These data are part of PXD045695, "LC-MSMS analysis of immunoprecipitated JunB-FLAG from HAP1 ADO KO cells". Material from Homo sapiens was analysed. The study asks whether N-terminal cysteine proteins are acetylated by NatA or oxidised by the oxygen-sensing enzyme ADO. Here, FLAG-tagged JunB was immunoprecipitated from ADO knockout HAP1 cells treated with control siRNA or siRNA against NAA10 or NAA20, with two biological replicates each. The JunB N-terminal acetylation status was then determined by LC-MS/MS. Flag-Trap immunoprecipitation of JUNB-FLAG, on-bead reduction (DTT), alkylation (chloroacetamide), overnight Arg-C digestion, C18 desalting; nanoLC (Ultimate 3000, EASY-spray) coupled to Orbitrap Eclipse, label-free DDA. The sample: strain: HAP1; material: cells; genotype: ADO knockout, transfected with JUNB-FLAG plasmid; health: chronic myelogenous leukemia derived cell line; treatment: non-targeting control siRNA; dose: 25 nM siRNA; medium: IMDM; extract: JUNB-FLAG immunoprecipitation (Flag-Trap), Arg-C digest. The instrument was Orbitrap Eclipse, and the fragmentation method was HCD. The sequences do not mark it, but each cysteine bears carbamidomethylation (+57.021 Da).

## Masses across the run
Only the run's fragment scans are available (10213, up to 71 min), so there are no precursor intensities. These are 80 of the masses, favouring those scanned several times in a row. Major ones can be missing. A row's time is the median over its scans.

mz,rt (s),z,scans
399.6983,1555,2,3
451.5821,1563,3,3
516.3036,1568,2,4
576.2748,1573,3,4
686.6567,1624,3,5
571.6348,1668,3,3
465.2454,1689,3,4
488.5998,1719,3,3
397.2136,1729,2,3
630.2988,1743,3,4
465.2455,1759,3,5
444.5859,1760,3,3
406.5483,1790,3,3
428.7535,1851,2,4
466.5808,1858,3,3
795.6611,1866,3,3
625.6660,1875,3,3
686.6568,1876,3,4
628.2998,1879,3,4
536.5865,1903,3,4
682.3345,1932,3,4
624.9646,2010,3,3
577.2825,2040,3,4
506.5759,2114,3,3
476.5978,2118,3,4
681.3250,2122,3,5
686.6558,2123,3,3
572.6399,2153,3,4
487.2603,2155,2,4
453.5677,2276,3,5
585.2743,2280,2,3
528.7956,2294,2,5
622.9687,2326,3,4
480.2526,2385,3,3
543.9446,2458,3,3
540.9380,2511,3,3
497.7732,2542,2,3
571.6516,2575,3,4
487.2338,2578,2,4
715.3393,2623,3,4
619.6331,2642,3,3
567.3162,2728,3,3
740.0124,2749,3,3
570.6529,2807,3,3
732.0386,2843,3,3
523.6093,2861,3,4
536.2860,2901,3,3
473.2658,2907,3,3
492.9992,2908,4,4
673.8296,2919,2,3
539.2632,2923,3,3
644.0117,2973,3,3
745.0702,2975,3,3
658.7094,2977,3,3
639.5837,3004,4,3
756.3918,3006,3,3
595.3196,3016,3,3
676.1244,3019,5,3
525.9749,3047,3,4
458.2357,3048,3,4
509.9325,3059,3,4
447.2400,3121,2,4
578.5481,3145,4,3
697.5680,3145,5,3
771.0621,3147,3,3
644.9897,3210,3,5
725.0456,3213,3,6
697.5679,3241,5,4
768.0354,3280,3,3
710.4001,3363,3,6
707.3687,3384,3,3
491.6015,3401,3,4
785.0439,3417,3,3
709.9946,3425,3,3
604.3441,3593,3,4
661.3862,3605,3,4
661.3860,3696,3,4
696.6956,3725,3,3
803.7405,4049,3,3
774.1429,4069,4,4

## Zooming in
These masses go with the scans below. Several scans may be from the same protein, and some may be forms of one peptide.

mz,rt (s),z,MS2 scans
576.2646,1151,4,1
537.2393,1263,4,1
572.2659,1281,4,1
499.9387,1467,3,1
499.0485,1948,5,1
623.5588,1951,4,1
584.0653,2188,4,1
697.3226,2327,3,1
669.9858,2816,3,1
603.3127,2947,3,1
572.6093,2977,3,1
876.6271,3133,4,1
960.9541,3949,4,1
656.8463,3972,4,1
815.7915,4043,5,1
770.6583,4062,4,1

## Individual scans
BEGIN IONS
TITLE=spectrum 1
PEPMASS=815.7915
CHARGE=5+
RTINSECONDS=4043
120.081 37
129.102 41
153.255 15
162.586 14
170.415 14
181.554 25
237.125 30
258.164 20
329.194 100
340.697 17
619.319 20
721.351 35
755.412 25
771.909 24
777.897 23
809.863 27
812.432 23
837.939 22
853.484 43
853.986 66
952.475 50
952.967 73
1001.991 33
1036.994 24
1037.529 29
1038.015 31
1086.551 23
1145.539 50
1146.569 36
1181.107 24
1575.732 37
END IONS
Top candidate: GIKPQKDPDMAMEICATDAVDDMEEGLKVLMKADPGR
Est. probability: 0.60
Peak annotations: y3 at 329.194; b13++ at 721.351; y14++ at 771.909; b14++ at 777.897; y17++ at 952.475; y18++ at 1001.991; b19++ at 1036.994; y19++ at 1037.529; y21++ at 1145.539; y22++ at 1181.107

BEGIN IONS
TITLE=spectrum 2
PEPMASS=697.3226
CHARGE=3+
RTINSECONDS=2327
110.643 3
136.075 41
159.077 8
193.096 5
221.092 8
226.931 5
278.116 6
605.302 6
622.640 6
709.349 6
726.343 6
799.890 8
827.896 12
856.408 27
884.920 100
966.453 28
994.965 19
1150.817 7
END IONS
Top candidate: TGYGGGFNERENVEYIER
Est. probability: 0.90
Peak annotations: Y immonium at 136.075; b2 at 159.077; GY-CO internal at 193.096; GY internal at 221.092; GYG internal at 278.116; y5 at 709.349; y13++ at 827.896; y14++ at 856.408; y15++ at 884.920; y16++ at 966.453; y17++ at 994.965

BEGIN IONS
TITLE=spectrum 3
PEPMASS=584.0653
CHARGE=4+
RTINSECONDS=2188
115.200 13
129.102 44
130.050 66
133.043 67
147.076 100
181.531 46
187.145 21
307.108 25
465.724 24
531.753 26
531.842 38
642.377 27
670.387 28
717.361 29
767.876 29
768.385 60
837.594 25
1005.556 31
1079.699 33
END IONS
Top candidate: KLLKLQLQNPPAIHGSGSGSCQ
Est. probability: 0.60
Peak annotations: y1-NH3 at 130.050; C(cam) immonium at 133.043; y1 at 147.076; y2 at 307.108; b9-NH3++ at 531.842; b7 at 837.594; b20-NH3++ at 1005.556; b9 at 1079.699

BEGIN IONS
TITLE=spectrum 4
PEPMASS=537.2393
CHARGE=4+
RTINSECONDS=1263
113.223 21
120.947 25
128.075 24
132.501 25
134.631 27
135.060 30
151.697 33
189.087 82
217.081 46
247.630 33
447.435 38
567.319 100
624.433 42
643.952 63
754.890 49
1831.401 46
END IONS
Top candidate: SECNM[+15.9949]CNTPKYAKLEER
Est. probability: 0.60
Peak annotations: a2 at 189.087; b2 at 217.081; y9++ at 567.319; y15+++ at 643.952; y12++ at 754.890

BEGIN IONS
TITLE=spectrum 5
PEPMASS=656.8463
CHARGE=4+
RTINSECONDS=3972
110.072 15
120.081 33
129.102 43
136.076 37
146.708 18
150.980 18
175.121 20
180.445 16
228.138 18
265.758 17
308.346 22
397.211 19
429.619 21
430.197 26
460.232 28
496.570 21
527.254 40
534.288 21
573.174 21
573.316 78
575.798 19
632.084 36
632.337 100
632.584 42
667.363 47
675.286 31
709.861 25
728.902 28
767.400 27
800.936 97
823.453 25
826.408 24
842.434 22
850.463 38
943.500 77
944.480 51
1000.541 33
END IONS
Top candidate: VPSENVLGEVGSGFKVAMHILNNGR
Est. probability: 0.90
Peak annotations: H immonium at 110.072; F immonium at 120.081; y1 at 175.121; LN internal at 228.138; SENV internal at 430.197; y4 at 460.232; b5 at 527.254; y15+++ at 534.288; y5 at 573.316; y24++++ at 632.084; y24++++ iso1 at 632.337; y24++++ iso2 at 632.584; y13++ at 728.902; y15++ at 800.936; y7 at 823.453; y24+++ at 842.434; y16++ at 850.463; y18++ at 943.500

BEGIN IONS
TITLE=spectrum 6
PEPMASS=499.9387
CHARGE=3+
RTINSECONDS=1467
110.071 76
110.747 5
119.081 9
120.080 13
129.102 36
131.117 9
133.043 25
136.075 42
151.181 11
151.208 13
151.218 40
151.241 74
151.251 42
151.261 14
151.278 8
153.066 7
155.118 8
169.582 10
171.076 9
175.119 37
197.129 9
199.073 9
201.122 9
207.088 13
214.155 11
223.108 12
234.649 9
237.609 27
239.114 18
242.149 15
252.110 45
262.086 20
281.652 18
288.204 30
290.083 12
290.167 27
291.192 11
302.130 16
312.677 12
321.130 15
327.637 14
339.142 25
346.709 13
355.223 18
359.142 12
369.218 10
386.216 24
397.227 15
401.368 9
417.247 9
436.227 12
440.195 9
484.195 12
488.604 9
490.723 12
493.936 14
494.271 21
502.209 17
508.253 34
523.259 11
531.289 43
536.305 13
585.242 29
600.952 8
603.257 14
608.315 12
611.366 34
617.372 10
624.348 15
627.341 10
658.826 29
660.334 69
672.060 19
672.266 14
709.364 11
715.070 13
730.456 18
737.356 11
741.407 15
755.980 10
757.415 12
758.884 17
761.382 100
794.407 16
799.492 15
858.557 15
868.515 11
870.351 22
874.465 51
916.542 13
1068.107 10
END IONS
Top candidate: PGKNVQLTENEIR
Est. probability: 0.99
Peak annotations: y1 at 175.119; y2 at 288.204; b6++ at 312.677; b7++ at 369.218; y3 at 417.247; prec-H2O+++ at 493.936; prec-NH3+++ at 494.271; y4 at 531.289; y10++ at 608.315; b6 at 624.348; y5 at 660.334; y6 at 761.382; y7 at 874.465

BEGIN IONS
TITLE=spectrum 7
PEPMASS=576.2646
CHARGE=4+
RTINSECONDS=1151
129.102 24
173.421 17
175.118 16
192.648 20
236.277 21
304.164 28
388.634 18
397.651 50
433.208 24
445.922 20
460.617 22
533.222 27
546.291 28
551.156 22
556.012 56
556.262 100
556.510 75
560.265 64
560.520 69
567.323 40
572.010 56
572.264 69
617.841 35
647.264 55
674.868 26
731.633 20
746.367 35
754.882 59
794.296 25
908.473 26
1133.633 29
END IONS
Top candidate: RSECNM[+15.9949]CNTPKYAKLEER
Est. probability: 0.99
Peak annotations: y1 at 175.118; y2 at 304.164; b6++ at 397.651; y3 at 433.208; b4 at 533.222; y4 at 546.291; prec-CH4SO++++ at 560.265; prec-CH4SO++++ iso1 at 560.520; y9++ at 567.323; prec-NH3++++ at 572.010; prec-NH3++++ iso1 at 572.264; y10++ at 617.841; b5 at 647.264; y11++ at 674.868; y12-NH3++ at 746.367; y12++ at 754.882; b6 at 794.296; y7 at 908.473; y9 at 1133.633

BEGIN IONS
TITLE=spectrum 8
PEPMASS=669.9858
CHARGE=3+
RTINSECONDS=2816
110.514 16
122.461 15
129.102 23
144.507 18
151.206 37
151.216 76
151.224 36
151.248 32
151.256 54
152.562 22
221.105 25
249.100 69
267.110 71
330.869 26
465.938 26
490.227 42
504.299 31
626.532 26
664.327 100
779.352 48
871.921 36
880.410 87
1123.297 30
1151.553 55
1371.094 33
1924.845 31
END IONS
Top candidate: EHFEKWGTLTDCVVMR
Est. probability: 0.90
Peak annotations: b2-H2O at 249.100; b2 at 267.110; y4 at 504.299; y5 at 664.327; y6 at 779.352; y7 at 880.410; y10 at 1151.553

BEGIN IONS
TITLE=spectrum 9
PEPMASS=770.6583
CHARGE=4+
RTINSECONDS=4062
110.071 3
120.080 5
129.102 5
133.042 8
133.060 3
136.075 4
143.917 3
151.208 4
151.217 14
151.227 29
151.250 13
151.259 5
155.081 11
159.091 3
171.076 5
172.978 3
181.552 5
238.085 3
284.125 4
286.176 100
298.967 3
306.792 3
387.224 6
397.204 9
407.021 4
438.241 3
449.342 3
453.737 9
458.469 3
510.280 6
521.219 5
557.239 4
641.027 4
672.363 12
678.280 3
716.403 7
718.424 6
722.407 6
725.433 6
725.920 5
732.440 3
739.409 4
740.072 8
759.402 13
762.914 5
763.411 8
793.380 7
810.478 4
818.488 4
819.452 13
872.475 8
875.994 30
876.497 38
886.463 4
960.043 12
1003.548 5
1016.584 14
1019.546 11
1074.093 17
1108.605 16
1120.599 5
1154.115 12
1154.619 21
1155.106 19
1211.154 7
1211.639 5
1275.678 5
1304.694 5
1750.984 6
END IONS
Top candidate: DSVPKEHILPSLAHLLPALDCLEGSTPGL
Est. probability: 0.90
Peak annotations: H immonium at 110.071; C(cam) immonium at 133.042; PG internal at 155.081; b3-H2O at 284.125; y3 at 286.176; y4 at 387.224; b8++ at 453.737; b9++ at 510.280; PALDC internal at 557.239; b20+++ at 716.403; PKEHIL internal at 718.424; b14++ at 762.914; b14++ iso1 at 763.411; b7 at 793.380; b15++ at 819.452; b16++ at 875.994; b16++ iso1 at 876.497; b18++ at 960.043; b19++ at 1016.584; b9 at 1019.546; b20++ at 1074.093; b21++ at 1154.115; b21++ iso1 at 1154.619; b16 at 1750.984

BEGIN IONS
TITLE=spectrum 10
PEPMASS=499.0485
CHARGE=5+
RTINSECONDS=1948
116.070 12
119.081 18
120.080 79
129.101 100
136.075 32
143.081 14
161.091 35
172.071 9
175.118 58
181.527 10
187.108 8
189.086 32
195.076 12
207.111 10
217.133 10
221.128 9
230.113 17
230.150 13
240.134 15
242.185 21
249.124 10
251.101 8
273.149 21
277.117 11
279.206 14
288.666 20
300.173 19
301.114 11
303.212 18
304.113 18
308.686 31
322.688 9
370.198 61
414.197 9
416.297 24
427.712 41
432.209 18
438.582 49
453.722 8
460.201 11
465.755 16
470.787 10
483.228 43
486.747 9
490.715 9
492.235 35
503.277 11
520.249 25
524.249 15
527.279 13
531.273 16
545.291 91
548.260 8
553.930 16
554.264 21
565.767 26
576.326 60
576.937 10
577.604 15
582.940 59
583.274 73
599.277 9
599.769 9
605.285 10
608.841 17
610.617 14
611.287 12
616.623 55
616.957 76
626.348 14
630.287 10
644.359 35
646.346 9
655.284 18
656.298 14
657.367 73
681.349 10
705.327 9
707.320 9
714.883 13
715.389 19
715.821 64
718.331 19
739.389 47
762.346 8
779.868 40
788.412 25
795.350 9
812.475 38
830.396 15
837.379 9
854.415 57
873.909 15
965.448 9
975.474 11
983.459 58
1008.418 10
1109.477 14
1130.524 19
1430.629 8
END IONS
Top candidate: IKTSDVTSTKGNEFEDYCLKR
Est. probability: 0.99
Peak annotations: F immonium at 120.080; Y immonium at 136.075; TS-CO internal at 161.091; GN internal at 172.071; y1 at 175.118; TS internal at 189.086; KT internal at 230.150; b2 at 242.185; EF-CO internal at 249.124; b5++ at 273.149; EF internal at 277.117; y4++ at 288.666; GNE internal at 301.114; y2 at 303.212; TSD internal at 304.113; b6++ at 322.688; y5++ at 370.198; y3 at 416.297; y6++ at 427.712; KTSD internal at 432.209; y7-H2O++ at 483.228; y7++ at 492.235; y12+++ at 520.249; b5-H2O at 527.279; b5 at 545.291; y13+++ at 553.930; y13+++ iso1 at 554.264; y8++ at 565.767; y4 at 576.326; y14+++ at 582.940; y14+++ iso1 at 583.274; y15+++ at 616.623; y15+++ iso1 at 616.957; b6-H2O at 626.348; y9++ at 630.287; b6 at 644.359; b13++ at 681.349; y11++ at 715.821; y5 at 739.389; y12++ at 779.868; y13++ at 830.396; y6 at 854.415; y14++ at 873.909; y7-H2O at 965.448; y7 at 983.459; y8 at 1130.524; y11 at 1430.629

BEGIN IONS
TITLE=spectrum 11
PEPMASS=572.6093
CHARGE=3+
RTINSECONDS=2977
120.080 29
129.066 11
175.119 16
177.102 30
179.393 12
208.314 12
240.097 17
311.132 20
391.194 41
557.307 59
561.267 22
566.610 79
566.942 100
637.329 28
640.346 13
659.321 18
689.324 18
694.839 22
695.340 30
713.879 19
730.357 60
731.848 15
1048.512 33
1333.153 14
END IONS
Top candidate: QQAAFRDFDFVSER
Est. probability: 0.90
Peak annotations: F immonium at 120.080; y1 at 175.119; b2-NH3 at 240.097; b3-NH3 at 311.132; y3 at 391.194; prec-H2O+++ at 566.610; prec-NH3+++ at 566.942; y5 at 637.329; y10++ at 659.321; y11++ at 694.839; y11++ iso1 at 695.340; y12++ at 730.357

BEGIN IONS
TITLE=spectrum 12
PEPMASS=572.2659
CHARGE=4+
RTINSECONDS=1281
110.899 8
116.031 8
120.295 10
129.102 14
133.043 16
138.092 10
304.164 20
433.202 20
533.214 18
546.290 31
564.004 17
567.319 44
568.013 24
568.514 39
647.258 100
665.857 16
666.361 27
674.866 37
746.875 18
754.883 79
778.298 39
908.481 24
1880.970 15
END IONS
Relative to scan 7, the neutral mass is about 15.99 Da lighter. Recurring here: scan 7's b5, y2, y3, y4, y7, y9++, y11++ and y12++. Shifted by that mass: that scan's b6 to 778.298.
Top candidate: RSECNMCNTPKYAKLEER
Est. probability: 0.99
Peak annotations: C(cam) immonium at 133.043; y2 at 304.164; y3 at 433.202; b4 at 533.214; y4 at 546.290; y9++ at 567.319; prec-NH3++++ at 568.013; b5 at 647.258; y11-H2O++ at 665.857; y11-NH3++ at 666.361; y11++ at 674.866; y12++ at 754.883; b6 at 778.298; y7 at 908.481

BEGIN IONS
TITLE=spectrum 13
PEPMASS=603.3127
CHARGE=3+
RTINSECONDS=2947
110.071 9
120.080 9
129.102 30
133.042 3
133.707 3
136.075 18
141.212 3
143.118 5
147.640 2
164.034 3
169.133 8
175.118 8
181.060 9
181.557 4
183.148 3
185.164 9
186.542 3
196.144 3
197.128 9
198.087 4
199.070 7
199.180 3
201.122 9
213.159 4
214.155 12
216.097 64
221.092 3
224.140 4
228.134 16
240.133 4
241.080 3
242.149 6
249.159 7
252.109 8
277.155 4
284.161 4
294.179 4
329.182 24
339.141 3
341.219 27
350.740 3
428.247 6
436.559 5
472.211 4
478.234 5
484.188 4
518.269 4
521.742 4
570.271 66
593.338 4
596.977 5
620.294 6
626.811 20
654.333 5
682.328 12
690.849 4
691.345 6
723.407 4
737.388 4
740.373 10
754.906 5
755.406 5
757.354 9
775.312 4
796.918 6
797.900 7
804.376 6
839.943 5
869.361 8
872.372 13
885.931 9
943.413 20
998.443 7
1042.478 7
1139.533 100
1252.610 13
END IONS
Top candidate: SQLVQLPVADCMKYR
Est. probability: 0.99
Peak annotations: C(cam) immonium at 133.042; Y immonium at 136.075; PV-CO internal at 169.133; y1 at 175.118; LV-CO internal at 185.164; PV internal at 197.128; b2-H2O at 198.087; b2-NH3 at 199.070; LV internal at 213.159; QL-CO internal at 214.155; b2 at 216.097; VQ internal at 228.134; QL internal at 242.149; b3 at 329.182; QLV internal at 341.219; b4 at 428.247; y7++ at 472.211; y8++ at 521.742; y9++ at 570.271; y10++ at 626.811; y11-NH3++ at 682.328; y11++ at 690.849; y11++ iso1 at 691.345; y12++ at 740.373; y5 at 757.354; y13++ at 796.918; y6 at 872.372; y7 at 943.413; y8 at 1042.478; y9 at 1139.533; y10 at 1252.610

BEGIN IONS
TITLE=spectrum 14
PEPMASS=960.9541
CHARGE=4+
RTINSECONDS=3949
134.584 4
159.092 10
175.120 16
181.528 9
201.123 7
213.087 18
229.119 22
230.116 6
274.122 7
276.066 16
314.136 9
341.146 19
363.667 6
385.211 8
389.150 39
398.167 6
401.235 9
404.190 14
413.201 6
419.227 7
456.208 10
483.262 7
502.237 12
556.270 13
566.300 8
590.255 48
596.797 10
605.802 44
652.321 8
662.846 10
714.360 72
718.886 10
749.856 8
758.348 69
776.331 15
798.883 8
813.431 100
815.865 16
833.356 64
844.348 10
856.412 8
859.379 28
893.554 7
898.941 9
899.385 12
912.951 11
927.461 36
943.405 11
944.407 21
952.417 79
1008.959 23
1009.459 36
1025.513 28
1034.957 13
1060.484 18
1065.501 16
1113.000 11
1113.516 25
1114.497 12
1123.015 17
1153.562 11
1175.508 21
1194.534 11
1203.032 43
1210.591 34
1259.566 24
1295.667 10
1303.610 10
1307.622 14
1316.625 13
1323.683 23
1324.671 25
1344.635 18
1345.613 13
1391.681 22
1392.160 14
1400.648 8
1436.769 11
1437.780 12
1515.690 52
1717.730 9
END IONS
Top candidate: IMRPTDVPDQGLLCDLLWSDPDKDVQGWGENDR
Est. probability: 0.99
Peak annotations: W immonium at 159.092; y1 at 175.120; b3++ at 201.123; PD internal at 213.087; DL internal at 229.119; LC internal at 274.122; CD internal at 276.066; PTD internal at 314.136; PDQ internal at 341.146; LCD internal at 389.150; PDQG internal at 398.167; b3 at 401.235; y3 at 404.190; DPDK internal at 456.208; LLCD internal at 502.237; y5 at 590.255; b11-H2O++ at 596.797; b11++ at 605.802; b6 at 714.360; b13++ at 718.886; y13++ at 758.348; y6 at 776.331; b7 at 813.431; y14++ at 815.865; y7 at 833.356; b15++ at 856.412; y15++ at 859.379; b16++ at 912.951; y8-H2O at 943.405; y16++ at 952.417; y17++ at 1008.959; y17++ iso1 at 1009.459; b9 at 1025.513; y9 at 1060.484; y18++ at 1065.501; y19-NH3++ at 1114.497; y19++ at 1123.015; b10 at 1153.562; y10 at 1175.508; y20++ at 1203.032; b11 at 1210.591; y21++ at 1259.566; y11 at 1303.610; b12 at 1323.683; y23++ at 1344.635; b13 at 1436.769; b13 iso1 at 1437.780; y13 at 1515.690; y15 at 1717.730

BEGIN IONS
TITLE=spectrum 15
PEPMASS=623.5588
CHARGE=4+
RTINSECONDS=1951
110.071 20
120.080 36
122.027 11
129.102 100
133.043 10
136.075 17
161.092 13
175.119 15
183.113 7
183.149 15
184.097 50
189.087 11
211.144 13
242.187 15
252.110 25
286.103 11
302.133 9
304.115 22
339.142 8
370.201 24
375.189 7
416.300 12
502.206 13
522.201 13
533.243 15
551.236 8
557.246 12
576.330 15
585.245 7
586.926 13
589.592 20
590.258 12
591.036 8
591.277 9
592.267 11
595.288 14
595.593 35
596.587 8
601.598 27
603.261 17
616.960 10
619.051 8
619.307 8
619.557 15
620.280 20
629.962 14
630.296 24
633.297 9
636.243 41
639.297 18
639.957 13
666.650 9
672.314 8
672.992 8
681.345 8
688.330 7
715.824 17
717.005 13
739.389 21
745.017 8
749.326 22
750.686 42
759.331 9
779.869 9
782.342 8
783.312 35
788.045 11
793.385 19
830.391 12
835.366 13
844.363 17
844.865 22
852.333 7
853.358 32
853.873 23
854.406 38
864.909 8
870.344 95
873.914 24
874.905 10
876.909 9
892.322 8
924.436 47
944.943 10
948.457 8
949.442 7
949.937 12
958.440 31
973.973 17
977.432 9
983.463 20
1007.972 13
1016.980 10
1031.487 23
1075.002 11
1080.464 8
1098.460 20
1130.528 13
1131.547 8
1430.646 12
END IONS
The same neutral mass as scan 10, in a different charge state and at about the same time. Shared peaks include scan 10's y7, y8, y9++, y11, y11++, y12++, y13++ and y14++.
Top candidate: IKTSDVTSTKGNEFEDYCLKR
Est. probability: 0.99
Peak annotations: F immonium at 120.080; C(cam) immonium at 133.043; Y immonium at 136.075; y1 at 175.119; b2 at 242.187; TSD-H2O internal at 286.103; SDV internal at 302.133; TSD internal at 304.115; y5++ at 370.201; y3 at 416.300; y8-NH3++ at 557.246; y4 at 576.330; y20++++ at 595.288; prec-H2O++++ at 619.051; prec-NH3++++ at 619.307; prec-NH3++++ iso1 at 619.557; y9++ at 630.296; b17+++ at 639.297; b13++ at 681.345; y11++ at 715.824; y18+++ at 717.005; y5 at 739.389; y19+++ at 750.686; y12++ at 779.869; y20+++ at 793.385; y13++ at 830.391; y6 at 854.406; y14-H2O++ at 864.909; y14++ at 873.914; b16++ at 876.909; y15++ at 924.436; b17-H2O++ at 949.442; b17-NH3++ at 949.937; b17++ at 958.440; y16++ at 973.973; y7 at 983.463; y17++ at 1031.487; y18++ at 1075.002; y8 at 1130.528; y11 at 1430.646

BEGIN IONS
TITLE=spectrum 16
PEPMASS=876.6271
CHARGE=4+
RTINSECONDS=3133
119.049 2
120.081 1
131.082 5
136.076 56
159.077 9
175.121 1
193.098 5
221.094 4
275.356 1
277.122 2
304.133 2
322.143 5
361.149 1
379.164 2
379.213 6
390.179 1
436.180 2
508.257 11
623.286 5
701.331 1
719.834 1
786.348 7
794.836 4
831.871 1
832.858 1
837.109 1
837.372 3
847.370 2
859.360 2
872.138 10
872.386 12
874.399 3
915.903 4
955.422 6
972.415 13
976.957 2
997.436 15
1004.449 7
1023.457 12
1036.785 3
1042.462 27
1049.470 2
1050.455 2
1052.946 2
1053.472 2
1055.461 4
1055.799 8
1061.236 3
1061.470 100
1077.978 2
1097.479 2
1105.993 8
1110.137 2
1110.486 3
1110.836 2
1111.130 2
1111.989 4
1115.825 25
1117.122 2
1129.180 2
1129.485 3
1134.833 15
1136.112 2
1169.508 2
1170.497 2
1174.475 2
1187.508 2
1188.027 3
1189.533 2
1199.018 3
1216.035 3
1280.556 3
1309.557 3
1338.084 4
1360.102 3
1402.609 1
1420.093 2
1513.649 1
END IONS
Top candidate: TGYGGGFNERENVEYIEREESDGEYDEFGR
Est. probability: 0.99
Peak annotations: F immonium at 120.081; a2 at 131.082; Y immonium at 136.076; b2 at 159.077; y1 at 175.121; GY-CO internal at 193.098; GY internal at 221.094; EF internal at 277.122; b3-H2O at 304.133; b3 at 322.143; b4 at 379.164; y3 at 379.213; y4 at 508.257; y5 at 623.286; y6 at 786.348; y13++ at 794.836; b15++ at 837.372; y14++ at 859.360; prec-H2O++++ at 872.138; prec-NH3++++ at 872.386; y21+++ at 874.399; y15++ at 915.903; y23+++ at 955.422; y8 at 972.415; y16++ at 997.436; y24+++ at 1004.449; y25+++ at 1023.457; y26+++ at 1042.462; y17-H2O++ at 1052.946; y27+++ at 1061.470; b29+++ at 1110.486; y28+++ at 1115.825; y29+++ at 1134.833; y10 at 1174.475

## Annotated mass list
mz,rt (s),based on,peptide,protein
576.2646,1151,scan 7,RSECNM[+15.9949]CNTPKYAKLEER,ZRANB2
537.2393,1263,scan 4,SECNM[+15.9949]CNTPKYAKLEER (uncertain),"ZRANB2, if the peptide is right"
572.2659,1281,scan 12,RSECNMCNTPKYAKLEER,ZRANB2
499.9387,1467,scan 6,PGKNVQLTENEIR,PPP1CA
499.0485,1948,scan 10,IKTSDVTSTKGNEFEDYCLKR,DDX6
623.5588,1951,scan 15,IKTSDVTSTKGNEFEDYCLKR,DDX6
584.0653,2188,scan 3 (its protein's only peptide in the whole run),KLLKLQLQNPPAIHGSGSGSCQ (uncertain),"DSN1, if the peptide is right (rests on one peptide)"
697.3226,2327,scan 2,TGYGGGFNERENVEYIER,ZRANB2
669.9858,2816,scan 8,EHFEKWGTLTDCVVMR,HNRNPA3
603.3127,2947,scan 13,SQLVQLPVADCMKYR,SEMA4C
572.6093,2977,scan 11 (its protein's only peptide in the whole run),QQAAFRDFDFVSER,PKN3 (rests on one peptide)
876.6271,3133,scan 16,TGYGGGFNERENVEYIEREESDGEYDEFGR,ZRANB2
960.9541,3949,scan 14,IMRPTDVPDQGLLCDLLWSDPDKDVQGWGENDR,PPP1CA
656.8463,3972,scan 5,VPSENVLGEVGSGFKVAMHILNNGR,ACADVL
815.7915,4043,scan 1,GIKPQKDPDMAMEICATDAVDDMEEGLKVLMKADPGR (uncertain),"TSR1, if the peptide is right"
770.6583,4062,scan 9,DSVPKEHILPSLAHLLPALDCLEGSTPGL,HDHD3

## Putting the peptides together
- Scans 2, 7, 12 and 16: 3 peptides of Zinc finger Ran-binding domain-containing protein 2 (ZRANB2, O95218). These scans cover residues 82-129 of its 330 residues. Scan 4 may belong here too.
- Scans 6 and 14: 2 peptides of Serine/threonine-protein phosphatase PP1-alpha catalytic subunit (PPP1CA, P62136). These scans cover residues 24-36 and 189-221 of its 330 residues.